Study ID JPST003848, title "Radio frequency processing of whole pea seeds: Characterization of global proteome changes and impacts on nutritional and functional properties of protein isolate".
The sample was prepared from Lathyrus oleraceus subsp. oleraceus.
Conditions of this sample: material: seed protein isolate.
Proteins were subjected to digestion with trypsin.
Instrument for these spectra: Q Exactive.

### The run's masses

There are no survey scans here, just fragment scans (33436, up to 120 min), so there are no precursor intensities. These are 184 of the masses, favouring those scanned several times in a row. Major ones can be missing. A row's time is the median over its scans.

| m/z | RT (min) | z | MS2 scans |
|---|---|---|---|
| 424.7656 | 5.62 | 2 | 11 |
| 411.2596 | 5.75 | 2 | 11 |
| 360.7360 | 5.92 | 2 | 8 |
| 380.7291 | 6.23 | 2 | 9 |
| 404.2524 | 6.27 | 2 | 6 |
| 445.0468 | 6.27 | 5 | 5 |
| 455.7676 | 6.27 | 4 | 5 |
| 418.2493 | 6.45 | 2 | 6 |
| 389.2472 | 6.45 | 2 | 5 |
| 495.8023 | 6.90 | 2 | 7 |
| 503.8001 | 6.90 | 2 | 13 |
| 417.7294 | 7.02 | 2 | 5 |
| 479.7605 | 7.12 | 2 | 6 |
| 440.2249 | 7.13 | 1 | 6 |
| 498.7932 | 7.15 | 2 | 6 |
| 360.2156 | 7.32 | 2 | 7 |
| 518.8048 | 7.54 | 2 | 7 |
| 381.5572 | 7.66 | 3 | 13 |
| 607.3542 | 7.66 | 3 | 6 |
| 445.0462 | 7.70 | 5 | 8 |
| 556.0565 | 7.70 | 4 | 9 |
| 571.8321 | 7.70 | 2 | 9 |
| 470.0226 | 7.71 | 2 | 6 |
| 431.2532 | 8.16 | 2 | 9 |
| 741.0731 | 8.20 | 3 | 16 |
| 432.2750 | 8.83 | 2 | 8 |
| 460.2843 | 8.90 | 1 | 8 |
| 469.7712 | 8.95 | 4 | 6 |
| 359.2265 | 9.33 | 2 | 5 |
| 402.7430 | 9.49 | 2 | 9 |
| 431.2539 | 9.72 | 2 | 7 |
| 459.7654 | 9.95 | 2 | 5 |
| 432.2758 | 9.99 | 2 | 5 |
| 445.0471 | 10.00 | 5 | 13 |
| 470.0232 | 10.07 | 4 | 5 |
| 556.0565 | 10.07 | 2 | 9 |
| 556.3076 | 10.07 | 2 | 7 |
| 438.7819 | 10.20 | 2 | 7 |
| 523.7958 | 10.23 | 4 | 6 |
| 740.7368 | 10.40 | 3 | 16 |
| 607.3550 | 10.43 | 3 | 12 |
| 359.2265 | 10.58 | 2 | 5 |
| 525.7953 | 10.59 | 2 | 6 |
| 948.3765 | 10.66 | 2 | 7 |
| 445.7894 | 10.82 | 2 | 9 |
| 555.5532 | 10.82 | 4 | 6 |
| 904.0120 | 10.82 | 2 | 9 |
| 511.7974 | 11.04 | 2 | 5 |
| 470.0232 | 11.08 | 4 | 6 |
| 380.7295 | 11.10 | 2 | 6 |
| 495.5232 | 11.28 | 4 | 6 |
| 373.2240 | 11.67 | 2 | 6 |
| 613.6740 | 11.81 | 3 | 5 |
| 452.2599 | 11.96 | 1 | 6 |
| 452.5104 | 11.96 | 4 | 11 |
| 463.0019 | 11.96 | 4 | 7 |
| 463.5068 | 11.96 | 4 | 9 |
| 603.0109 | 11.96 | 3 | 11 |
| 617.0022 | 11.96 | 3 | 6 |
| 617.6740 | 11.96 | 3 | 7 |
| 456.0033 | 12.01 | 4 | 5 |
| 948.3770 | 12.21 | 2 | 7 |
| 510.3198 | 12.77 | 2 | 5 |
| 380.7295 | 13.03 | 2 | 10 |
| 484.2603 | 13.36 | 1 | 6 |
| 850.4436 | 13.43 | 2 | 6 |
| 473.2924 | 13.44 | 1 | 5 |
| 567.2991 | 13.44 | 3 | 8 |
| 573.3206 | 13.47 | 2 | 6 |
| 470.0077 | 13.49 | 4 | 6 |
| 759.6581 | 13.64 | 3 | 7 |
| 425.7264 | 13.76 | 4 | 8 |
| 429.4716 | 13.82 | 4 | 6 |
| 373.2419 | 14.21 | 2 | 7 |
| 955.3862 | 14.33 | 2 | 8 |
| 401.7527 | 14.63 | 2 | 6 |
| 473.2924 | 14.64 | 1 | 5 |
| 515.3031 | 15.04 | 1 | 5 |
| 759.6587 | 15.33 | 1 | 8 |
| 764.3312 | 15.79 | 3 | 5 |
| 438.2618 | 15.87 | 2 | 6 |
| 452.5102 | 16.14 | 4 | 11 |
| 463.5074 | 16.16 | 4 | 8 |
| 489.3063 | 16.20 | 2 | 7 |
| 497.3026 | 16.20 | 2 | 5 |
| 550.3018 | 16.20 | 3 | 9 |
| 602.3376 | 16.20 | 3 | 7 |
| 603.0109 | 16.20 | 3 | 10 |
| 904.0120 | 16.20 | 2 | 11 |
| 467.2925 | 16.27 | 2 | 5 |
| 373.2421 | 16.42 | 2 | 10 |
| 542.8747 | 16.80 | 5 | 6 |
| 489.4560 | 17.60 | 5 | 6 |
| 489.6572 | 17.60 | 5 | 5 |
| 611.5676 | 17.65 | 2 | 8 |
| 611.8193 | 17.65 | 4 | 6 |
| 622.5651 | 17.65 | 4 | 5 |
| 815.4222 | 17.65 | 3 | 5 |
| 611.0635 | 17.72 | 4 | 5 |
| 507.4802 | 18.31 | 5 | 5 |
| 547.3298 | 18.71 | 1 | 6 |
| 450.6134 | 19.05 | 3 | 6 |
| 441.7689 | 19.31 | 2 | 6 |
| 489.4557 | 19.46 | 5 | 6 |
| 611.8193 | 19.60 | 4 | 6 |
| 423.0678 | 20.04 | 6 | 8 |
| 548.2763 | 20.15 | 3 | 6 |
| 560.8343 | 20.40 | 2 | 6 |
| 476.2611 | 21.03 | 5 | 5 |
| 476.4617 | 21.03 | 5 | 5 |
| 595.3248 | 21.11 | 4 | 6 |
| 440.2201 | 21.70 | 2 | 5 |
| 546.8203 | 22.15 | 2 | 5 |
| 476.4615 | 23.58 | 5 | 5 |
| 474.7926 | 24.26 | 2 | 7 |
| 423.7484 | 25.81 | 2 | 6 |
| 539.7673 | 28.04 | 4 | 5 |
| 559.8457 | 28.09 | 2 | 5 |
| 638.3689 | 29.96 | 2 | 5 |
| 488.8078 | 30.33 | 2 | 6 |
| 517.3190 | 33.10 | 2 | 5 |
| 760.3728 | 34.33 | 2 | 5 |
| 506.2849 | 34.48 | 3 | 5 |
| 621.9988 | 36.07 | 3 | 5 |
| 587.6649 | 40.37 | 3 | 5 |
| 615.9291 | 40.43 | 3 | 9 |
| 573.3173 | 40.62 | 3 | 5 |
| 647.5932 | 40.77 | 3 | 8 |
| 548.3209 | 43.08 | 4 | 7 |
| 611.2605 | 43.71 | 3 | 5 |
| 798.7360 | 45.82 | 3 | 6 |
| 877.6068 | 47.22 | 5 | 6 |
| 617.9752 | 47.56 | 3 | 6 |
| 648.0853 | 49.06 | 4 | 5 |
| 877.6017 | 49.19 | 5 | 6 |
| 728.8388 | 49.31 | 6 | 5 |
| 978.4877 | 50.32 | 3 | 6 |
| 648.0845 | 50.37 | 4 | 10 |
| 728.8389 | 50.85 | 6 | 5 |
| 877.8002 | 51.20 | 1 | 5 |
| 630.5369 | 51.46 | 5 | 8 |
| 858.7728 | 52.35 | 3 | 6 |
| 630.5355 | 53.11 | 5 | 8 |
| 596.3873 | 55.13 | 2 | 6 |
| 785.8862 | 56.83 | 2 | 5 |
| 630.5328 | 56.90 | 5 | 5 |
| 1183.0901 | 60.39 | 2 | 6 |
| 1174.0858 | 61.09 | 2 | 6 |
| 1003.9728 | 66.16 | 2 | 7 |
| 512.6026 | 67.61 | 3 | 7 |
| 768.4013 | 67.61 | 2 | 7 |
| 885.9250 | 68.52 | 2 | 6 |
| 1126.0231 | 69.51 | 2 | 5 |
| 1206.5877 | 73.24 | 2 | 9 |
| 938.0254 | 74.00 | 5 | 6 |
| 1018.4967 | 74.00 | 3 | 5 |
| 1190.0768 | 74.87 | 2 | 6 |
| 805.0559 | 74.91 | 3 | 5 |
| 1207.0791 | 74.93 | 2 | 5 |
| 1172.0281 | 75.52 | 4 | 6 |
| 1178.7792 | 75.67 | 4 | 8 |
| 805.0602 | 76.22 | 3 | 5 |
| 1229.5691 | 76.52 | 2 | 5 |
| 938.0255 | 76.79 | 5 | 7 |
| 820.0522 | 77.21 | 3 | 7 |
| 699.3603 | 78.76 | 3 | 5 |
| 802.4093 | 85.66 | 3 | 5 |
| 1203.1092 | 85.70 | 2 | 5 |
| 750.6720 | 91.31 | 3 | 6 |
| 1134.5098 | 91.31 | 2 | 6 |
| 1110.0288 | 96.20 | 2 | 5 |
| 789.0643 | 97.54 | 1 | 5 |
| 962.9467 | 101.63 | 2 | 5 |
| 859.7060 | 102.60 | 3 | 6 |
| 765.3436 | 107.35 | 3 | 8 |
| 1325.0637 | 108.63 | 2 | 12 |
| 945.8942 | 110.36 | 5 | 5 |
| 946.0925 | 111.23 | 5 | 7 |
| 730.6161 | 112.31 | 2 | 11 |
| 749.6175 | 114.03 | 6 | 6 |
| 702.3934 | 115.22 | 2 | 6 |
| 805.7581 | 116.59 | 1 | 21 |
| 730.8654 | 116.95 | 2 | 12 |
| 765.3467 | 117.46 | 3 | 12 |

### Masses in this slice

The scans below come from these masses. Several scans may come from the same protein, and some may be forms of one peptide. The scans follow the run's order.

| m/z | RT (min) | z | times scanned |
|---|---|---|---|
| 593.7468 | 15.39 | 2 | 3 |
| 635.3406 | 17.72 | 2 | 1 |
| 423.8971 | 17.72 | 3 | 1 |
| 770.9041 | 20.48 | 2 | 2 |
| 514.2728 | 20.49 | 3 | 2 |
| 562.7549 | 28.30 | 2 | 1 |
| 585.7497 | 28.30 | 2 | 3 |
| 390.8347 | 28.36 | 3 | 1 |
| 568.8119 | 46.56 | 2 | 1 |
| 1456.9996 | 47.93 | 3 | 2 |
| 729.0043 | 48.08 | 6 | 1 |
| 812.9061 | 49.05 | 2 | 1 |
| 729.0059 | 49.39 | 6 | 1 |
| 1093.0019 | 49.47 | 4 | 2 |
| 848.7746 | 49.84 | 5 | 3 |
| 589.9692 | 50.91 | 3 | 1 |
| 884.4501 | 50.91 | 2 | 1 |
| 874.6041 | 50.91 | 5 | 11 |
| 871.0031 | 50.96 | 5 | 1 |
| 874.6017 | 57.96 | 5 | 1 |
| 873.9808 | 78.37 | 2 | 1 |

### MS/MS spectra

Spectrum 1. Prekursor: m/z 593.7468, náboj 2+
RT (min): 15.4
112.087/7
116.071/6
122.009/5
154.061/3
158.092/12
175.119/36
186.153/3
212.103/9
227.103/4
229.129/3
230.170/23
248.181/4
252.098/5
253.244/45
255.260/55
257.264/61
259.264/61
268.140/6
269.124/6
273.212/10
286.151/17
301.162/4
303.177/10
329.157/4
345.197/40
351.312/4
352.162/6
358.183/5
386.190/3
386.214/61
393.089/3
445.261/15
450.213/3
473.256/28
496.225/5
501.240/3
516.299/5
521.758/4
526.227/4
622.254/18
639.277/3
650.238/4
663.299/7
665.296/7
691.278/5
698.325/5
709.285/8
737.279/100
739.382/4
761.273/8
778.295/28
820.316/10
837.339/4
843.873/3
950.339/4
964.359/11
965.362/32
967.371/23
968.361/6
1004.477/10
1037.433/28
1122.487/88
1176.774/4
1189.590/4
Proposed peptide: [+229.1629]-DQC[+45.9877]DM[+15.9949]QR
P(correct): 90%
Source protein: p54 protein (p54, O49927)
Peak assignments: b4 at 737.279, y3-CH4SO at 386.214, b1 at 345.197, y1 at 175.119, b2 at 473.256, y6-CH4SO at 778.295, tag ion at 230.170, b3 at 622.254, y2-NH3 at 286.151, a2 at 445.261, y1-NH3 at 158.092, y2 at 303.177, b5-CH4SO at 820.316, a4 at 709.285, imm. R-NH3 at 112.087, y5-CH4SO at 650.238, internal-QC[+45.9877]D at 393.089, y4-CH4SO at 501.240, y3 at 450.213

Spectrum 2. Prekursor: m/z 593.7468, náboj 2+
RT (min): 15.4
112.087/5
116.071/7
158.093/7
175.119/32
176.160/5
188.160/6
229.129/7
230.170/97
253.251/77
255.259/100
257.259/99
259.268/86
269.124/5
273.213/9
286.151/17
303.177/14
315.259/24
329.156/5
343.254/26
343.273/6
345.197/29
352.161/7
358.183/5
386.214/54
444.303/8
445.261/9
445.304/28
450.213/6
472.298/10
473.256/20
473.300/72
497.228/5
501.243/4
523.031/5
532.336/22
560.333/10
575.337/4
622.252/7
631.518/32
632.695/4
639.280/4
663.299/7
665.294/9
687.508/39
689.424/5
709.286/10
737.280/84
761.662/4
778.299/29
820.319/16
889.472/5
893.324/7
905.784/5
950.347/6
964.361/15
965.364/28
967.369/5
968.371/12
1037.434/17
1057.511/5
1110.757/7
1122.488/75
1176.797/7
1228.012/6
Same precursor as scan 1 and at about the same time. Recurring here: scan 1's b1, b2, b3, b4, y1, y2 and y3.
Proposed peptide: [+229.1629]-DQC[+45.9877]DM[+15.9949]QR
P(correct): 90%
Source protein: p54 protein (p54, O49927)
Peak assignments: tag ion at 230.170, b4 at 737.280, y3-CH4SO at 386.214, y1 at 175.119, y6-CH4SO at 778.299, b1 at 345.197, b2 at 473.256, y2-NH3 at 286.151, b5-CH4SO at 820.319, y2 at 303.177, a4 at 709.286, a2 at 445.261, y1-NH3 at 158.093, b3 at 622.252, y3 at 450.213, imm. R-NH3 at 112.087, y4-CH4SO at 501.243

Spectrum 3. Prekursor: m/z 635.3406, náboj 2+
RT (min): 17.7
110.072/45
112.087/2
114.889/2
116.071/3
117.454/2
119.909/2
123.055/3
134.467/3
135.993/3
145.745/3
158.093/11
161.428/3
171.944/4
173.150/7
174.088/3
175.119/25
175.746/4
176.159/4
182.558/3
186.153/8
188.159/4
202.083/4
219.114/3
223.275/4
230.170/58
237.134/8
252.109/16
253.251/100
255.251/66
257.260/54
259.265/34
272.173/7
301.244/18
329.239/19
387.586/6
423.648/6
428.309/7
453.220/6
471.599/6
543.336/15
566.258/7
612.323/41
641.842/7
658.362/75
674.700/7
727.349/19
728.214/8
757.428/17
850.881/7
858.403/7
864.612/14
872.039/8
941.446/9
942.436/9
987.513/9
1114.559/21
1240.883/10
Proposed peptide: [TMT6plex]-VVDDVHNSR
P(correct): 99%
Source protein: Uncharacterized protein (KIW84_032929, A0A9D4XYV0)
Peak assignments: b4 at 658.362, tag ion at 230.170, imm. H at 110.072, y5 at 612.323, y1 at 175.119, b1 at 329.239, y6 at 727.349, a1 at 301.244, b5 at 757.428, b3 at 543.336, y1-NH3 at 158.093, y8 at 941.446, b2 at 428.309, imm. R-NH3 at 112.087

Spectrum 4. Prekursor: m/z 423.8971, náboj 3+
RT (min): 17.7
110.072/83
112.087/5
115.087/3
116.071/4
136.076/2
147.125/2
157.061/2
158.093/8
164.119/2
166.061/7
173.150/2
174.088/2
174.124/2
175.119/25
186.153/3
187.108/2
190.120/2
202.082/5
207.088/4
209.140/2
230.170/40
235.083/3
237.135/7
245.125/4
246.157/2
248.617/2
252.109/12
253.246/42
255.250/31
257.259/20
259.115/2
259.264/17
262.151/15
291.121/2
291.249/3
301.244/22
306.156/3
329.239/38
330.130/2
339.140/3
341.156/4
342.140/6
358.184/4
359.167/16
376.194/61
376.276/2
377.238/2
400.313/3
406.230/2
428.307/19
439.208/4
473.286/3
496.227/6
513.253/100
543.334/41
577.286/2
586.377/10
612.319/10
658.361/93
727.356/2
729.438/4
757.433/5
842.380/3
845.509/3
The same neutral mass as scan 3, at another charge and at about the same time. Shared peaks include that scan's b1, b2, b3, b4, b5, y1, y5 and y6.
Proposed peptide: [TMT6plex]-VVDDVHNSR
P(correct): 99%
Source protein: Uncharacterized protein (KIW84_032929, A0A9D4XYV0)
Peak assignments: y4 at 513.253, b4 at 658.361, imm. H at 110.072, y3 at 376.194, b3 at 543.334, tag ion at 230.170, b1 at 329.239, y1 at 175.119, a1 at 301.244, b2 at 428.307, y3-NH3 at 359.167, y2 at 262.151, internal-HN at 252.109, y5 at 612.319, y1-NH3 at 158.093, internal-VH at 237.135, y4-NH3 at 496.227, internal-NS at 202.082, imm. R-NH3 at 112.087, b5 at 757.433, a5 at 729.438, y2-NH3 at 245.125, y3-H2O at 358.184, internal-HNS at 339.140, y7 at 842.380, a2 at 400.313, internal-NS-CO at 174.088, y4-NH3²⁺ at 248.617, internal-VDD at 330.130, internal-VH-CO at 209.140, y6 at 727.356

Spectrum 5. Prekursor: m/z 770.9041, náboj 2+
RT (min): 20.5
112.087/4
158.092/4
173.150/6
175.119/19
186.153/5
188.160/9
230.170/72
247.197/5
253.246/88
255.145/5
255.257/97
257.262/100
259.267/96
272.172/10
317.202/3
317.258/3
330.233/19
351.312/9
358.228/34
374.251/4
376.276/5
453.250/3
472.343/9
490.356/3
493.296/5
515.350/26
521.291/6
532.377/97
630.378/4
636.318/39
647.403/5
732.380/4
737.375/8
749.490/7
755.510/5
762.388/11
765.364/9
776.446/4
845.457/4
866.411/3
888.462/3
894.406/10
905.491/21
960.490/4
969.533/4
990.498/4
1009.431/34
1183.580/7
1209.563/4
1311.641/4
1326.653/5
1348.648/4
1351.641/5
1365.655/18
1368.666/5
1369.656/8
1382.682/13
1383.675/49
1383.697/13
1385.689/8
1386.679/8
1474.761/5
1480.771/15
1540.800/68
Proposed peptide: [TMT6plex]-QYDEEDK[TMT6plex]R
P(correct): 99%
Source protein: p54 protein (p54, O49927)
Peak assignments: y2 at 532.377, tag ion at 230.170, p at 1540.800, b3 at 636.318, b6 at 1009.431, b1 at 358.228, y2-NH3 at 515.350, y5 at 905.491, a1 at 330.233, y1 at 175.119, p-NH3²⁺ at 762.388, b5 at 894.406, b4 at 765.364, y7 at 1183.580, b2 at 521.291, a2 at 493.296, y3 at 647.403, y3-NH3 at 630.378, imm. R-NH3 at 112.087, y4 at 776.446, y1-NH3 at 158.092, y5-NH3 at 888.462, a5 at 866.411, y5²⁺ at 453.250

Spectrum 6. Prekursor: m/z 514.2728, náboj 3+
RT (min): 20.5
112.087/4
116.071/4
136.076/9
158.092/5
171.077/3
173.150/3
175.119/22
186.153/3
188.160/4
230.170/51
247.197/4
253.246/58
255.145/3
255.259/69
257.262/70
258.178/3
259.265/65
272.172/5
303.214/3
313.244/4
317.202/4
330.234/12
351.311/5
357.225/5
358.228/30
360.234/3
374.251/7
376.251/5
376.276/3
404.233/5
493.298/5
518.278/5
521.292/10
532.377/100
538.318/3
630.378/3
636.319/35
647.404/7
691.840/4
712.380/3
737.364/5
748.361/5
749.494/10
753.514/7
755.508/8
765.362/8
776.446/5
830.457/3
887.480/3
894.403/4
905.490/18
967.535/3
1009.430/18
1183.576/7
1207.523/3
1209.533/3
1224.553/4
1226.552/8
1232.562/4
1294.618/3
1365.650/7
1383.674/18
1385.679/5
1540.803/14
Same neutral mass as scan 5, at another charge and at about the same time. Shared peaks include that scan's b5, b6, y1, y2, y3, y4, y5 and y7.
Proposed peptide: [TMT6plex]-QYDEEDK[TMT6plex]R
P(correct): 99%
Source protein: p54 protein (p54, O49927)
Peak assignments: y2 at 532.377, tag ion at 230.170, b3 at 636.319, b1 at 358.228, y1 at 175.119, b6 at 1009.430, y5 at 905.490, p at 1540.803, a1 at 330.234, b2 at 521.292, imm. Y at 136.076, b4 at 765.362, y7 at 1183.576, y3 at 647.404, y1-NH3 at 158.092, y4 at 776.446, a2 at 493.298, a4 at 737.364, imm. R-NH3 at 112.087, b5 at 894.403, y3-NH3 at 630.378, y5-H2O at 887.480, y2-NH3²⁺ at 258.178

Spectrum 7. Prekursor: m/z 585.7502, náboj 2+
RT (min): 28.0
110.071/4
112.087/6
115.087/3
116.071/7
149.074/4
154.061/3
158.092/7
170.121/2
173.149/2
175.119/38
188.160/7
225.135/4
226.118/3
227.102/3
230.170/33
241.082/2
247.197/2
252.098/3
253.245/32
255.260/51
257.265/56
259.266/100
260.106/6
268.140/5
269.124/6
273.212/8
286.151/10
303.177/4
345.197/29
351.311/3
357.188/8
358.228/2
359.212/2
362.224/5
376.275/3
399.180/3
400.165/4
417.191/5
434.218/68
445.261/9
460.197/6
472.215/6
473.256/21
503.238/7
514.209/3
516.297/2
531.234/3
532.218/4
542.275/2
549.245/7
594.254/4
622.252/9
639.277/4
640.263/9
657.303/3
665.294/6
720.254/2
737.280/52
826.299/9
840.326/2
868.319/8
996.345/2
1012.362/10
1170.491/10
Compared with scan 1, the neutral mass is about 15.99 Da lighter. Shared peaks include scan 1's b1, b2, b3, b4, y1 and y2. Shifted by that mass: scan 1's y3 to 434.218.
Proposed peptide: [+229.1629]-DQC[+45.9877]DMQR
P(correct): 90%
Source protein: p54 protein (p54, O49927)
Peak assignments: y3 at 434.218, b4 at 737.280, y1 at 175.119, tag ion at 230.170, b1 at 345.197, b2 at 473.256, p at 1170.491, y2-NH3 at 286.151, y6 at 826.299, b3 at 622.252, a2 at 445.261, b5 at 868.319, y1-NH3 at 158.092, y4 at 549.245, imm. R-NH3 at 112.087, y3-NH3 at 417.191, a3 at 594.254, y4-NH3 at 532.218, y2 at 303.177, y4-H2O at 531.234, a5 at 840.326, b4-NH3 at 720.254

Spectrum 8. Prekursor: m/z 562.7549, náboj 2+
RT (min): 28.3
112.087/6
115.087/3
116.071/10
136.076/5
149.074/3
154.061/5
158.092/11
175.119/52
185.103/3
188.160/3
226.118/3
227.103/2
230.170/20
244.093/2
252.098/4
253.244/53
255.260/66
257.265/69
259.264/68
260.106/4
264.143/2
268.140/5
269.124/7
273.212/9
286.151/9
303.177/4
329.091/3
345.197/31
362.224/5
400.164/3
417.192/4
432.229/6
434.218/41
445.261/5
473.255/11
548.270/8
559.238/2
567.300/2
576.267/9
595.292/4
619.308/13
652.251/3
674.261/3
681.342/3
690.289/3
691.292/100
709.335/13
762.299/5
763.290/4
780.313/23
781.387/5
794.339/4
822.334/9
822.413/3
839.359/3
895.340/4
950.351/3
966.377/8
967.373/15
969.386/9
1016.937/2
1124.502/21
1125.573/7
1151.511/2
Relative to scan 7, this peptide measures about 45.99 Da lighter. The peaks in common include scan 7's b1, b2, y1, y2 and y3. Moved by the same mass: that scan's b3 to 576.267, b4 to 691.292, b5 to 822.334, y6 to 780.313.
Proposed peptide: [+229.1629]-DQCDMQR
P(correct): 85%
Source protein: p54 protein (p54, O49927)
Peak assignments: b4 at 691.292, y1 at 175.119, y3 at 434.218, b1 at 345.197, y6 at 780.313, p at 1124.502, tag ion at 230.170, b2 at 473.255, y1-NH3 at 158.092, y2-NH3 at 286.151, b3 at 576.267, b5 at 822.334, a3 at 548.270, imm. R-NH3 at 112.087, a2 at 445.261, y6-H2O at 762.299, y6-NH3 at 763.290, a5 at 794.339, internal-MQ at 260.106, y3-NH3 at 417.192, y2 at 303.177, b4-NH3 at 674.261, y5 at 652.251, b3-NH3 at 559.238

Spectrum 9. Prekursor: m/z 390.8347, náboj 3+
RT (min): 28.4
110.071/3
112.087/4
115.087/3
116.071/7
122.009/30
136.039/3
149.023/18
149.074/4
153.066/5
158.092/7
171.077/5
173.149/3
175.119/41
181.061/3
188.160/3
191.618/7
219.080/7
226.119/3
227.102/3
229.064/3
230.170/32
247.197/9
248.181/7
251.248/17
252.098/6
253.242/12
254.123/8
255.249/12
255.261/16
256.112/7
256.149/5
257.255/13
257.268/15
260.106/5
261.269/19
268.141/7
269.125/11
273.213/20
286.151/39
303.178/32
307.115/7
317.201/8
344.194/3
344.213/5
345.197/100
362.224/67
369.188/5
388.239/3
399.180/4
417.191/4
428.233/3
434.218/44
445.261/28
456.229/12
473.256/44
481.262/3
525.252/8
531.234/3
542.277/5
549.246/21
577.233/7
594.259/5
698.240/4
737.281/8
The same neutral mass as scan 7, in a different charge state and at about the same time. Recurring here: that scan's b1, b2, b4, y1, y2, y3 and y4.
Proposed peptide: [+229.1629]-DQC[+45.9877]DMQR
P(correct): 90%
Source protein: p54 protein (p54, O49927)
Peak assignments: b1 at 345.197, b2 at 473.256, y3 at 434.218, y1 at 175.119, y2-NH3 at 286.151, tag ion at 230.170, y2 at 303.178, a2 at 445.261, y4 at 549.246, b2-NH3 at 456.229, b4 at 737.281, a1 at 317.201, y1-NH3 at 158.092, internal-MQ at 260.106, a3 at 594.259, imm. R-NH3 at 112.087, y3-NH3 at 417.191, y5 at 698.240, y4-H2O at 531.234

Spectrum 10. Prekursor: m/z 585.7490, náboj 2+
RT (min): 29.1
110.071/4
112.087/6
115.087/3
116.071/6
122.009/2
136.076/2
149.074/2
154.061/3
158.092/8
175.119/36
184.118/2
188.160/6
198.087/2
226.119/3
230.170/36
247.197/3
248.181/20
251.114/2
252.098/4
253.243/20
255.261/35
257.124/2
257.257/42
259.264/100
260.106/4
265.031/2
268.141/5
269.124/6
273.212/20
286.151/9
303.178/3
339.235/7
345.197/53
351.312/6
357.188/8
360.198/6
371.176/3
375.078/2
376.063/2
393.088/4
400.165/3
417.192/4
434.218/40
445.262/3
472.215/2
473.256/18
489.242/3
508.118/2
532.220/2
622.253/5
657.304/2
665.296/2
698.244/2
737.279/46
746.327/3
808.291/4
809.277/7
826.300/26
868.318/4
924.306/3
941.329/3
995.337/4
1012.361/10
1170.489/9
Same neutral mass as scan 9, at another charge. Shared peaks include scan 9's b1, b2, b4, y1, y2, y3 and y5.
Proposed peptide: [+229.1629]-DQC[+45.9877]DMQR
P(correct): 90%
Source protein: p54 protein (p54, O49927)
Peak assignments: b1 at 345.197, b4 at 737.279, y3 at 434.218, tag ion at 230.170, y1 at 175.119, y6 at 826.300, b2 at 473.256, p at 1170.489, y2-NH3 at 286.151, y1-NH3 at 158.092, y6-NH3 at 809.277, imm. R-NH3 at 112.087, b3 at 622.253, b5 at 868.318, internal-QC[+45.9877]D at 393.088, y6-H2O at 808.291, y3-NH3 at 417.192, y2 at 303.178, a2 at 445.262, y5 at 698.244, y4-NH3 at 532.220

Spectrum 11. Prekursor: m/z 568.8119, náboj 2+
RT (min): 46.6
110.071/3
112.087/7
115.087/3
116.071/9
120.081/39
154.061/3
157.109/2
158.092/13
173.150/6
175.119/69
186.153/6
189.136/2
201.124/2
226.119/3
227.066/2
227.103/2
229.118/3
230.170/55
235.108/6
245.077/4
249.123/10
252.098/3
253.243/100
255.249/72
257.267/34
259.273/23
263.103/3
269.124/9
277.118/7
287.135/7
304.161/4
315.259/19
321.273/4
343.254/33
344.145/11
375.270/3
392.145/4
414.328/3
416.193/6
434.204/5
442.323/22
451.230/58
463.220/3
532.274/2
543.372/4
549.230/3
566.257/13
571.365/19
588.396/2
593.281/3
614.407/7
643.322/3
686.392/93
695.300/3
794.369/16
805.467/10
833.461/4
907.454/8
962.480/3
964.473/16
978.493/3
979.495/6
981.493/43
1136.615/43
Proposed peptide: [TMT6plex]-LVEDFER
P(correct): 99%
Source protein: Uncharacterized protein (KIW84_032929, A0A9D4XYV0)
Peak assignments: b4 at 686.392, y1 at 175.119, y3 at 451.230, tag ion at 230.170, p at 1136.615, imm. F at 120.081, b1 at 343.254, b2 at 442.323, a1 at 315.259, b3 at 571.365, y6 at 794.369, y1-NH3 at 158.092, y4 at 566.257, internal-VED at 344.145, internal-FE-CO at 249.123, a5 at 805.467, imm. R-NH3 at 112.087, y2-NH3 at 287.135, internal-FE at 277.118, internal-DF-CO at 235.108, y3-NH3 at 434.204, b5 at 833.461, y2 at 304.161, a3 at 543.372, internal-EDF at 392.145, internal-ED at 245.077, y5 at 695.300, internal-VE at 229.118, internal-DF at 263.103, y4-NH3 at 549.230, a2 at 414.328, internal-VE-CO at 201.124, internal-ED-H2O at 227.066, y1-H2O at 157.109

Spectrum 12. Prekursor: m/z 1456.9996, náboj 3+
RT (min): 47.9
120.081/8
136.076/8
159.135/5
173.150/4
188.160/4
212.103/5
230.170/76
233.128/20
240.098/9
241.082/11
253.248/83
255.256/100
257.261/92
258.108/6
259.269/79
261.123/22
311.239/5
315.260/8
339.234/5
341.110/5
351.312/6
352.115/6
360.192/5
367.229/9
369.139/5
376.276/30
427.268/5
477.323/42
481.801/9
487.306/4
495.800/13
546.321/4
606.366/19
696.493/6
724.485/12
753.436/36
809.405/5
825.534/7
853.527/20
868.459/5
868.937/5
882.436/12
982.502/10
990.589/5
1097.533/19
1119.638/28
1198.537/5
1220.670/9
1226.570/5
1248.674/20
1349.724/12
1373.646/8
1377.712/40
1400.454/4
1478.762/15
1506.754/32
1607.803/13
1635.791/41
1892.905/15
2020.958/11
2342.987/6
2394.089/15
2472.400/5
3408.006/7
Proposed peptide: [TMT6plex]-HK[TMT6plex]EHEEEEEQEQEEDENPYVFEDNDFETK[TMT6plex]
P(correct): 99%
Source protein: p54 protein (p54, O49927)
Peak assignments: tag ion at 230.170, y2 at 477.323, b9 at 1635.791, b7 at 1377.712, y4 at 753.436, b8 at 1506.754, y1 at 376.276, b5 at 1119.638, internal-PY at 261.123, b6 at 1248.674, internal-PY-CO at 233.128, b3 at 853.527, y3 at 606.366, y7 at 1097.533, b15 at 2394.089, b11 at 1892.905, a8 at 1478.762, b4²⁺ at 495.800, a9 at 1607.803, b2 at 724.485, a7 at 1349.724, b10²⁺ at 882.436, b12 at 2020.958, y6 at 982.502, b1 at 367.229, internal-EQ-H2O at 240.098, a6 at 1220.670, y9 at 1373.646, imm. F at 120.081, imm. Y at 136.076, a3 at 825.534, internal-EQ at 258.108, a2 at 696.493, y8 at 1226.570, b3²⁺ at 427.268, a1 at 339.234, y5 at 868.459, b9-H2O²⁺ at 809.405, internal-PYV at 360.192, b4 at 990.589, internal-NP at 212.103, internal-K[TMT6plex]E at 487.306

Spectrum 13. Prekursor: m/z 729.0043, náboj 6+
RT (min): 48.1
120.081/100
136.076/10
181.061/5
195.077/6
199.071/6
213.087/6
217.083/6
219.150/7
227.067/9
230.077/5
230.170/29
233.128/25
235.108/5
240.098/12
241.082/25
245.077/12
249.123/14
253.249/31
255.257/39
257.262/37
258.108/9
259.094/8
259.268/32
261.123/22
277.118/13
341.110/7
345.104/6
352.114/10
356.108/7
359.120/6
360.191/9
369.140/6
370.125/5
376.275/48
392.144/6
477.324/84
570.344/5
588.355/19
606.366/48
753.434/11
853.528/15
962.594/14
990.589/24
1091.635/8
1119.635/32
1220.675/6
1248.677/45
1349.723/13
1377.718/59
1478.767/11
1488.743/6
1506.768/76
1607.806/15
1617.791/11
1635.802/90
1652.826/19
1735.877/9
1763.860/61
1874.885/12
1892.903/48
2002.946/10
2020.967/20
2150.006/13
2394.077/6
Same neutral mass as scan 12, at another charge and at about the same time. Shared peaks include scan 12's b9, b11, b12, b15, y1, y2, y3 and y4.
Proposed peptide: [TMT6plex]-HK[TMT6plex]EHEEEEEQEQEEDENPYVFEDNDFETK[TMT6plex]
P(correct): 99%
Source protein: p54 protein (p54, O49927)
Peak assignments: imm. F at 120.081, b9 at 1635.802, y2 at 477.324, b8 at 1506.768, b10 at 1763.860, b7 at 1377.718, y1 at 376.275, y3 at 606.366, b11 at 1892.903, b6 at 1248.677, b5 at 1119.635, tag ion at 230.170, internal-EE-H2O at 241.082, internal-PY-CO at 233.128, b4 at 990.589, internal-PY at 261.123, b12 at 2020.967, y3-H2O at 588.355, b3 at 853.528, a9 at 1607.806, a4 at 962.594, internal-FE-CO at 249.123, internal-FE at 277.118, b13 at 2150.006, a7 at 1349.723, internal-ED at 245.077, internal-EQ-H2O at 240.098, b11-H2O at 1874.885, b9-H2O at 1617.791, y4 at 753.434, a8 at 1478.767, imm. Y at 136.076, b12-H2O at 2002.946, internal-EQ at 258.108, internal-ED-H2O at 227.067, internal-PYV at 360.191, a5 at 1091.635, internal-EE at 259.094, internal-DEN-H2O at 341.110, internal-FED at 392.144, b15 at 2394.077, a6 at 1220.675, internal-ED-CO at 217.083, internal-DEN at 359.120, internal-DND at 345.104, b8-H2O at 1488.743, internal-DN at 230.077

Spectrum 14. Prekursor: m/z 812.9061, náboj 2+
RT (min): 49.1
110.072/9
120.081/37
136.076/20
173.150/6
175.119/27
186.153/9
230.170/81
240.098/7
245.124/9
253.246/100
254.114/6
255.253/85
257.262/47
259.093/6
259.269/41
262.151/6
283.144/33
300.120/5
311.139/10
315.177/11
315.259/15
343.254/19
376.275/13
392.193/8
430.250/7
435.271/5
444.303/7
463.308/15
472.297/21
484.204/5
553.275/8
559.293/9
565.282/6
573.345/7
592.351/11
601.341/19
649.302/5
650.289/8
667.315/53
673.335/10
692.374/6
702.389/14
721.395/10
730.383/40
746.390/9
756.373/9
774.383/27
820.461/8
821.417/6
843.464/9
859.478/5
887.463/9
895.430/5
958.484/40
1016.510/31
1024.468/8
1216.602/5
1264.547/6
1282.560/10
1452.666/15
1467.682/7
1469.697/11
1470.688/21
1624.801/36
Proposed peptide: [TMT6plex]-LEEEIDNGSFSR
P(correct): 99%
Source protein: Uncharacterized protein (KIW84_032929, A0A9D4XYV0)
Peak assignments: tag ion at 230.170, y6 at 667.315, b4 at 730.383, b6 at 958.484, imm. F at 120.081, p at 1624.801, y1 at 175.119, b2 at 472.297, b3 at 601.341, b1 at 343.254, a1 at 315.259, a4 at 702.389, y11 at 1282.560, y2-NH3 at 245.124, b5 at 843.464, y3-NH3 at 392.193, y6-NH3 at 650.289, y9 at 1024.468, y5 at 553.275, a3 at 573.345, a2 at 444.303, y2 at 262.151, y11-H2O at 1264.547, y6-H2O at 649.302, y8 at 895.430, b9 at 1216.602

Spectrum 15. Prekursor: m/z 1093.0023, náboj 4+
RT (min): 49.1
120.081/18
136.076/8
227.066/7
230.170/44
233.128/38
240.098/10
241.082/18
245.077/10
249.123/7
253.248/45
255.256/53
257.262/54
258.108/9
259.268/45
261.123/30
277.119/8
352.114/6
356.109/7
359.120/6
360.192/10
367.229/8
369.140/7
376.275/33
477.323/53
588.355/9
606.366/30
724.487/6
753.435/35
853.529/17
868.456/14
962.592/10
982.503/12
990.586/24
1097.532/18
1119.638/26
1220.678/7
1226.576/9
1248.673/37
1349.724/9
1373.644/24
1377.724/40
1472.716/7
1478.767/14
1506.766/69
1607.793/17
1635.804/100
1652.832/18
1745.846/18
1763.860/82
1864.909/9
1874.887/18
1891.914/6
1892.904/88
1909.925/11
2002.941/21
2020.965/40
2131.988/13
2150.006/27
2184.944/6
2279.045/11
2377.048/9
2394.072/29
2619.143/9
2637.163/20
The same neutral mass as scan 13, in a different charge state. Recurring here: that scan's b11, b12, b13, b15, y1, y2, y3 and y4.
Proposed peptide: [TMT6plex]-HK[TMT6plex]EHEEEEEQEQEEDENPYVFEDNDFETK[TMT6plex]
P(correct): 99%
Source protein: p54 protein (p54, O49927)
Peak assignments: b9 at 1635.804, b11 at 1892.904, b10 at 1763.860, b8 at 1506.766, y2 at 477.323, tag ion at 230.170, b7 at 1377.724, b12 at 2020.965, internal-PY-CO at 233.128, b6 at 1248.673, y4 at 753.435, y1 at 376.275, y3 at 606.366, internal-PY at 261.123, b15 at 2394.072, b13 at 2150.006, b5 at 1119.638, b4 at 990.586, y9 at 1373.644, b12-H2O at 2002.941, b17 at 2637.163, imm. F at 120.081, b11-H2O at 1874.887, y7 at 1097.532, b10-H2O at 1745.846, b3 at 853.529, y5 at 868.456, a8 at 1478.767, b13-H2O at 2131.988, y6 at 982.503, b14 at 2279.045, internal-PYV at 360.192, a4 at 962.592, internal-EQ-H2O at 240.098, internal-ED at 245.077, y8 at 1226.576, a11 at 1864.909, a7 at 1349.724, b17-H2O at 2619.143, y3-H2O at 588.355, b15-NH3 at 2377.048, internal-EQ at 258.108, imm. Y at 136.076, b1 at 367.229, internal-FE at 277.119, y10 at 1472.716, internal-FE-CO at 249.123, a6 at 1220.678, internal-ED-H2O at 227.066, internal-DEN at 359.120, b2 at 724.487

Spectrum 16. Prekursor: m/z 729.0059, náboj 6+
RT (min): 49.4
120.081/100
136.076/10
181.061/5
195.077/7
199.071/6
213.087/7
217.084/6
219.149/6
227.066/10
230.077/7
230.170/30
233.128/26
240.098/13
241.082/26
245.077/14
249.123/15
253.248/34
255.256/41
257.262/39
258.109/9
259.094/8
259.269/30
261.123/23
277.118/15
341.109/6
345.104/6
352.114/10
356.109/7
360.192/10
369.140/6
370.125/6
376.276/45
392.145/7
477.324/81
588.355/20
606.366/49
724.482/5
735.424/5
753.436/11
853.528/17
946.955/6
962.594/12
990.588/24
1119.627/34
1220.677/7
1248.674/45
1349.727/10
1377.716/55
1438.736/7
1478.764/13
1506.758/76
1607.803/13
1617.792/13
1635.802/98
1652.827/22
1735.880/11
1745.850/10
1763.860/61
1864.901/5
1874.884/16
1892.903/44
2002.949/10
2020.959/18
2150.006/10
Same precursor as scan 13. Shared peaks include scan 13's b10, b11, b12, b13, y1, y2, y3 and y4.
Proposed peptide: [TMT6plex]-HK[TMT6plex]EHEEEEEQEQEEDENPYVFEDNDFETK[TMT6plex]
P(correct): 99%
Source protein: p54 protein (p54, O49927)
Peak assignments: imm. F at 120.081, b9 at 1635.802, y2 at 477.324, b8 at 1506.758, b10 at 1763.860, b7 at 1377.716, y3 at 606.366, b6 at 1248.674, y1 at 376.276, b11 at 1892.903, b5 at 1119.627, tag ion at 230.170, internal-PY-CO at 233.128, internal-EE-H2O at 241.082, b4 at 990.588, internal-PY at 261.123, y3-H2O at 588.355, b12 at 2020.959, b3 at 853.528, b11-H2O at 1874.884, internal-FE-CO at 249.123, internal-FE at 277.118, internal-ED at 245.077, internal-EQ-H2O at 240.098, a9 at 1607.803, a8 at 1478.764, b9-H2O at 1617.792, a4 at 962.594, y4 at 753.436, a7 at 1349.727, b10-H2O at 1745.850, internal-ED-H2O at 227.066, imm. Y at 136.076, b13 at 2150.006, b12-H2O at 2002.949, internal-PYV at 360.192, internal-EQ at 258.109, internal-EE at 259.094, internal-FED at 392.145, a6 at 1220.677, internal-DN at 230.077, b11²⁺ at 946.955, internal-ED-CO at 217.084, internal-DND at 345.104, y4-H2O at 735.424, a11 at 1864.901, b2 at 724.482

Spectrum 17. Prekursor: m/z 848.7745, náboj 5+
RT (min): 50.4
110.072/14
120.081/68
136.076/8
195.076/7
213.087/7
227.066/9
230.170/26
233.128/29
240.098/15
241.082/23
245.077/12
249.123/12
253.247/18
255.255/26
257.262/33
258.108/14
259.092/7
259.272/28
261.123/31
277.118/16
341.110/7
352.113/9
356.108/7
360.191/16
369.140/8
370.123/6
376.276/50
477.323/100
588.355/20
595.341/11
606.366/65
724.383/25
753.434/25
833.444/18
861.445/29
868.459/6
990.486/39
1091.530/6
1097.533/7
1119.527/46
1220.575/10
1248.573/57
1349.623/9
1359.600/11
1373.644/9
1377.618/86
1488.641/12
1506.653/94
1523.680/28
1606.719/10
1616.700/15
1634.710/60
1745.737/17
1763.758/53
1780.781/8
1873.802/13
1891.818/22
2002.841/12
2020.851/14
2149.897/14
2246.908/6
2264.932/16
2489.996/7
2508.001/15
Against scan 12, the neutral mass is about 129.14 Da lighter. The peaks in common include scan 12's y1, y2, y3, y4, y5, y7 and y9. Moved by the same mass: scan 12's b2 to 595.341, b3 to 724.383, b4 to 861.445, b5 to 990.486, b6 to 1119.527.
Proposed peptide: [TMT6plex]-HK[Succinyl]EHEEEEEQEQEEDENPYVFEDNDFETK[TMT6plex]
P(correct): 85%
Source protein: p54 protein (p54, O49927)
Peak assignments: y2 at 477.323, b9 at 1506.653, b8 at 1377.618, imm. F at 120.081, y3 at 606.366, b10 at 1634.710, b7 at 1248.573, b11 at 1763.758, y1 at 376.276, b6 at 1119.527, b5 at 990.486, internal-PY at 261.123, b4 at 861.445, internal-PY-CO at 233.128, tag ion at 230.170, b3 at 724.383, y4 at 753.434, internal-EE-H2O at 241.082, b12 at 1891.818, y3-H2O at 588.355, a4 at 833.444, b11-H2O at 1745.737, internal-PYV at 360.191, internal-FE at 277.118, b15 at 2264.932, b17 at 2508.001, internal-EQ-H2O at 240.098, b10-H2O at 1616.700, b14 at 2149.897, internal-EQ at 258.108, b13 at 2020.851, imm. H at 110.072, b12-H2O at 1873.802, internal-ED at 245.077, b13-H2O at 2002.841, b9-H2O at 1488.641, internal-FE-CO at 249.123, b2 at 595.341, b8-H2O at 1359.600, a7 at 1220.575, a10 at 1606.719, a8 at 1349.623, y9 at 1373.644, internal-ED-H2O at 227.066, imm. Y at 136.076, b17-H2O at 2489.996, y7 at 1097.533, internal-EE at 259.092, b15-H2O at 2246.908, y5 at 868.459, a6 at 1091.530

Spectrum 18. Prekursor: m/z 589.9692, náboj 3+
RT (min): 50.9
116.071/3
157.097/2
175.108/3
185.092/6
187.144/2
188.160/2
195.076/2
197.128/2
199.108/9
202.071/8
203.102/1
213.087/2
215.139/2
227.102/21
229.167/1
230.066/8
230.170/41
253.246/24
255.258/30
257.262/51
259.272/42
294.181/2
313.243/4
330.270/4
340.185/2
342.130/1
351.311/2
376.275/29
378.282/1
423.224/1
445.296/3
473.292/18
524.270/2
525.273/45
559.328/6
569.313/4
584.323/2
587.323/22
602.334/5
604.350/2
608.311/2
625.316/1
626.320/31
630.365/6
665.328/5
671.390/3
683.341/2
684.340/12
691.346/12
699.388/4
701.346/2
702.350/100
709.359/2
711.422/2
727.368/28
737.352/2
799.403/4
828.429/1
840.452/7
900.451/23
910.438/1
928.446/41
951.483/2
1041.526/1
Proposed peptide: [+229.1629]-EK[+100.0160]DPELTTC[+45.9877]K[+229.1629]
P(correct): 40%
Source protein: p54 protein (p54, O49927), if the peptide is right
Peak assignments: b3 at 702.350, y2 at 525.273, b5 at 928.446, tag ion at 230.170, y3 at 626.320, y1 at 376.275, y4 at 727.368, a5 at 900.451, b2 at 587.323, internal-PE at 227.102, b3-H2O at 684.340, internal-PE-CO at 199.108, y5 at 840.452, internal-DP-CO at 185.092, a2 at 559.328, b2-H2O at 569.313, b4 at 799.403, internal-TT-CO at 175.108, internal-DP at 213.087, internal-LT at 215.139, internal-LT-CO at 187.144, internal-LT-H2O at 197.128, internal-PEL at 340.185, y6-H2O at 951.483, y4-H2O at 709.359, y3-H2O at 608.311, internal-TT at 203.102, b5-H2O at 910.438, internal-DPE at 342.130, b6 at 1041.526

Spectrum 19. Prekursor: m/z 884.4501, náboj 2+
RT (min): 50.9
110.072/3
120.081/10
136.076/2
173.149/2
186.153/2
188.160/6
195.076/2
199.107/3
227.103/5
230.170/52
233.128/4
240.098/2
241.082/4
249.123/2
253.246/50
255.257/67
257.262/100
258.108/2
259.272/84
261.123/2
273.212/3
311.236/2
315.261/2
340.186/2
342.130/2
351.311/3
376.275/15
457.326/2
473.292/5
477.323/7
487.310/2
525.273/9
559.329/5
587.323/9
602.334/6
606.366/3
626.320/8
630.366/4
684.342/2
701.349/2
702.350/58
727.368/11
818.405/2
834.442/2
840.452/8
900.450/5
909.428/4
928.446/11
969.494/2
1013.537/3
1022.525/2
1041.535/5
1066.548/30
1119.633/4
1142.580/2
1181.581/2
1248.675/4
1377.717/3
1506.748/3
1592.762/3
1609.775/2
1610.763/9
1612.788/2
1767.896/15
Proposed peptide: [+229.1629]-EK[+100.0160]DPELTTC[+45.9877]K[+229.1629]
P(correct): 40%
Source protein: p54 protein (p54, O49927), if the peptide is right
Peak assignments: b3 at 702.350, tag ion at 230.170, y7 at 1066.548, p at 1767.896, y1 at 376.275, b5 at 928.446, y4 at 727.368, y2 at 525.273, b2 at 587.323, y3 at 626.320, y5 at 840.452, a2 at 559.329, b6 at 1041.535, a5 at 900.450, a6 at 1013.537, b3-H2O at 684.342, internal-PEL at 340.186, internal-DPE at 342.130, b7 at 1142.580, y6 at 969.494, y8 at 1181.581

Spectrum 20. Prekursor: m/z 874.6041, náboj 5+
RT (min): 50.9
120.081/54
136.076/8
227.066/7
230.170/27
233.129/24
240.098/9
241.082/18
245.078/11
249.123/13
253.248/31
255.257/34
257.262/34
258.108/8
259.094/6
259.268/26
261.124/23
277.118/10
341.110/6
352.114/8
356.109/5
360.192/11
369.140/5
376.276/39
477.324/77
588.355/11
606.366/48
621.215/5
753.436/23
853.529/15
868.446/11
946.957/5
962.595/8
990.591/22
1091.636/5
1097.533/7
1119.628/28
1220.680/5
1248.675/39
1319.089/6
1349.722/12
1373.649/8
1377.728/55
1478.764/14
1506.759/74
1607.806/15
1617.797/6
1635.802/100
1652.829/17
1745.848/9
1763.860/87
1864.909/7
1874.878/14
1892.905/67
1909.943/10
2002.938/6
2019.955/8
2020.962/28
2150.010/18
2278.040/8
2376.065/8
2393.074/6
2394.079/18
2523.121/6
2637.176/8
Same neutral mass as scan 13, at another charge, but 3 min later. The peaks in common include that scan's b11, b12, b13, b15, y1, y2, y3 and y4.
Proposed peptide: [TMT6plex]-HK[TMT6plex]EHEEEEEQEQEEDENPYVFEDNDFETK[TMT6plex]
P(correct): 99%
Source protein: p54 protein (p54, O49927)
Peak assignments: b9 at 1635.802, b10 at 1763.860, y2 at 477.324, b8 at 1506.759, b11 at 1892.905, b7 at 1377.728, imm. F at 120.081, y3 at 606.366, y1 at 376.276, b6 at 1248.675, b12 at 2020.962, b5 at 1119.628, tag ion at 230.170, internal-PY-CO at 233.129, y4 at 753.436, internal-PY at 261.124, b4 at 990.591, b13 at 2150.010, b15 at 2394.079, internal-EE-H2O at 241.082, b3 at 853.529, a9 at 1607.806, a8 at 1478.764, internal-FE-CO at 249.123, a7 at 1349.722, y3-H2O at 588.355, internal-PYV at 360.192, internal-ED at 245.078, internal-FE at 277.118, internal-EQ-H2O at 240.098, b10-H2O at 1745.848, b17 at 2637.176, imm. Y at 136.076, internal-EQ at 258.108, y9 at 1373.649, b15-H2O at 2376.065, a4 at 962.595, internal-ED-H2O at 227.066, a11 at 1864.909, y7 at 1097.533, b17²⁺ at 1319.089, b16 at 2523.121, internal-EE at 259.094, b12-H2O at 2002.938, b9-H2O at 1617.797, a6 at 1220.680, b11²⁺ at 946.957, a5 at 1091.636

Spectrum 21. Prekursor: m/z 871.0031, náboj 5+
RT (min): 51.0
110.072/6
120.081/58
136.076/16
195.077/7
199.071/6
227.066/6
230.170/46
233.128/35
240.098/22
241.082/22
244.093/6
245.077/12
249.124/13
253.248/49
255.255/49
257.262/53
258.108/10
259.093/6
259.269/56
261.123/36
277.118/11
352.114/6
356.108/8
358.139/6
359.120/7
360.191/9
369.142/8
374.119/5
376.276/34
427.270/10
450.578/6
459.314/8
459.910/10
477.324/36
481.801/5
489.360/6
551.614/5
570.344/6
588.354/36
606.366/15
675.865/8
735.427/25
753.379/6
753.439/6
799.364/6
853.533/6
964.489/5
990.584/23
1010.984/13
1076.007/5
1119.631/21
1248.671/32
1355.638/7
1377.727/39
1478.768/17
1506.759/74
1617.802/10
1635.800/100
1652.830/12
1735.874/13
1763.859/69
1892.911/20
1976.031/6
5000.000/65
Proposed peptide: unidentified

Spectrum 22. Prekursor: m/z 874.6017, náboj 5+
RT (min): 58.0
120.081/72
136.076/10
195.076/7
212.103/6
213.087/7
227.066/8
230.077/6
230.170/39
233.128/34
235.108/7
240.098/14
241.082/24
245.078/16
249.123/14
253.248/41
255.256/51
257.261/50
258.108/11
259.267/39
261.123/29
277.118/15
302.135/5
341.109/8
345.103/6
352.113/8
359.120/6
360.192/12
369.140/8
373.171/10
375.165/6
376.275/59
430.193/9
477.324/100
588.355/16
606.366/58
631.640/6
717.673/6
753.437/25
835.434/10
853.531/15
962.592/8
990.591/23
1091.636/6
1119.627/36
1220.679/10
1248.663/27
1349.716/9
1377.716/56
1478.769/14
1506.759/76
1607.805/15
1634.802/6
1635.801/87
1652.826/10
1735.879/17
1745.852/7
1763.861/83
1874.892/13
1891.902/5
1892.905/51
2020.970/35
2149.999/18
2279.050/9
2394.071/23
Same neutral mass as scan 12, in a different charge state, but 10 min later. The peaks in common include scan 12's b9, b11, b12, b15, y1, y2, y3 and y4.
Proposed peptide: [TMT6plex]-HK[TMT6plex]EHEEEEEQEQEEDENPYVFEDNDFETK[TMT6plex]
P(correct): 99%
Source protein: p54 protein (p54, O49927)
Peak assignments: y2 at 477.324, b9 at 1635.801, b10 at 1763.861, b8 at 1506.759, imm. F at 120.081, y1 at 376.275, y3 at 606.366, b7 at 1377.716, b11 at 1892.905, tag ion at 230.170, b5 at 1119.627, b12 at 2020.970, internal-PY-CO at 233.128, internal-PY at 261.123, b6 at 1248.663, y4 at 753.437, b15 at 2394.071, b4 at 990.591, b13 at 2149.999, y3-H2O at 588.355, internal-ED at 245.078, b3 at 853.531, internal-FE at 277.118, a9 at 1607.805, internal-EQ-H2O at 240.098, internal-FE-CO at 249.123, a8 at 1478.769, b11-H2O at 1874.892, internal-PYV at 360.192, internal-EQ at 258.108, a6 at 1220.679, imm. Y at 136.076, a7 at 1349.716, b14 at 2279.050, internal-DEN-H2O at 341.109, internal-ED-H2O at 227.066, a4 at 962.592, b10-H2O at 1745.852, internal-DN at 230.077, internal-DEN at 359.120, internal-NP at 212.103, a5 at 1091.636, b11³⁺ at 631.640, internal-DND at 345.103, internal-NPY at 375.165

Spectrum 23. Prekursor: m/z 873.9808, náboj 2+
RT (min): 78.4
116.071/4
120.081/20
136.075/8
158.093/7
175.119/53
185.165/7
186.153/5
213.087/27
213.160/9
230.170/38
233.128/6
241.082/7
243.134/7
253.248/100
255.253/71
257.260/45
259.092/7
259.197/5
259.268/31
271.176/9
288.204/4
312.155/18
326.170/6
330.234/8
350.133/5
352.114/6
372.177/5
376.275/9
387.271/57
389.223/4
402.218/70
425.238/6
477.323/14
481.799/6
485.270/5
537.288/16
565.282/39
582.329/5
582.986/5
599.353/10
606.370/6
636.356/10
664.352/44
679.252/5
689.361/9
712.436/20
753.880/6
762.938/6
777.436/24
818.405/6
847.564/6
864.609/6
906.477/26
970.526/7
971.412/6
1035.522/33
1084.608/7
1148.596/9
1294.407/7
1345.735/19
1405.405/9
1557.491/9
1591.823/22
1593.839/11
Proposed peptide: [TMT6plex]-GDYVLEELPDVLR
P(correct): 99%
Source protein: Uncharacterized protein (KIW84_032929, A0A9D4XYV0)
Peak assignments: b2 at 402.218, y3 at 387.271, y1 at 175.119, b4 at 664.352, b3 at 565.282, tag ion at 230.170, b7 at 1035.522, internal-PD at 213.087, b6 at 906.477, b5 at 777.436, y6 at 712.436, y11 at 1345.735, internal-PDV at 312.155, a3 at 537.288, y5 at 599.353, a4 at 636.356, b8 at 1148.596, internal-VL at 213.160, y2-NH3 at 271.176, imm. Y at 136.075, internal-VL-CO at 185.165, internal-EE at 259.092, internal-EE-H2O at 241.082, y1-NH3 at 158.093, y8 at 970.526, internal-LE at 243.134, internal-LPD at 326.170, internal-LPDV at 425.238, internal-LEE at 372.177, y5-NH3 at 582.329, y4-NH3 at 485.270, a1 at 259.197, y2 at 288.204

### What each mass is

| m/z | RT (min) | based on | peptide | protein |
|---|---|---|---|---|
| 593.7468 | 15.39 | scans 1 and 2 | [+229.1629]-DQC[+45.9877]DM[+15.9949]QR | p54 |
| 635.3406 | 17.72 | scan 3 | [TMT6plex]-VVDDVHNSR | Uncharacterized protein (A0A9D4XYV0) |
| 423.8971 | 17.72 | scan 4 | [TMT6plex]-VVDDVHNSR | Uncharacterized protein (A0A9D4XYV0) |
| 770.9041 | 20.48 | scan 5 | [TMT6plex]-QYDEEDK[TMT6plex]R | p54 |
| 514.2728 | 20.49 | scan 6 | [TMT6plex]-QYDEEDK[TMT6plex]R | p54 |
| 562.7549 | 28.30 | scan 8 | [+229.1629]-DQCDMQR | p54 |
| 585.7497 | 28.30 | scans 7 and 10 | [+229.1629]-DQC[+45.9877]DMQR | p54 |
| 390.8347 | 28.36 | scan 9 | [+229.1629]-DQC[+45.9877]DMQR | p54 |
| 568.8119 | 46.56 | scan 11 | [TMT6plex]-LVEDFER | Uncharacterized protein (A0A9D4XYV0) |
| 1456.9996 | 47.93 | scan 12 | [TMT6plex]-HK[TMT6plex]EHEEEEEQEQEEDENPYVFEDNDFETK[TMT6plex] | p54 |
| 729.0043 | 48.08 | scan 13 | [TMT6plex]-HK[TMT6plex]EHEEEEEQEQEEDENPYVFEDNDFETK[TMT6plex] | p54 |
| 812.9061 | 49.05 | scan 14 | [TMT6plex]-LEEEIDNGSFSR | Uncharacterized protein (A0A9D4XYV0) |
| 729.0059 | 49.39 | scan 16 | [TMT6plex]-HK[TMT6plex]EHEEEEEQEQEEDENPYVFEDNDFETK[TMT6plex] | p54 |
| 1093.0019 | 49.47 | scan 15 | [TMT6plex]-HK[TMT6plex]EHEEEEEQEQEEDENPYVFEDNDFETK[TMT6plex] | p54 |
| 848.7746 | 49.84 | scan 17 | [TMT6plex]-HK[Succinyl]EHEEEEEQEQEEDENPYVFEDNDFETK[TMT6plex] | p54 |
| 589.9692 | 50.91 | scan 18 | [+229.1629]-EK[+100.0160]DPELTTC[+45.9877]K[+229.1629] (only a guess) | p54, if the peptide is right |
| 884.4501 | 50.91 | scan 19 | [+229.1629]-EK[+100.0160]DPELTTC[+45.9877]K[+229.1629] (only a guess) | p54, if the peptide is right |
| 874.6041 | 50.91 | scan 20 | [TMT6plex]-HK[TMT6plex]EHEEEEEQEQEEDENPYVFEDNDFETK[TMT6plex] | p54 |
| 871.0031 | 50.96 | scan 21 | unknown | - |
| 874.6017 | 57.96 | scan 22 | [TMT6plex]-HK[TMT6plex]EHEEEEEQEQEEDENPYVFEDNDFETK[TMT6plex] | p54 |
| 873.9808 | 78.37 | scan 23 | [TMT6plex]-GDYVLEELPDVLR | Uncharacterized protein (A0A9D4XYV0) |

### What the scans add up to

- Scans 1, 2, 5, 6, 7, 8, 9, 10, 12, 13, 15, 16, 17, 20 and 22: 3 peptides of p54 protein (p54, O49927). These scans cover residues 40-54 and 73-101 of its 483 residues. Scans 18 and 19 may belong here too.
- Scans 3, 4, 11, 14 and 23: 4 peptides of Uncharacterized protein (KIW84_032929, A0A9D4XYV0). These scans cover residues 30-36, 65-76, 380-392 and 702-710 of its 713 residues.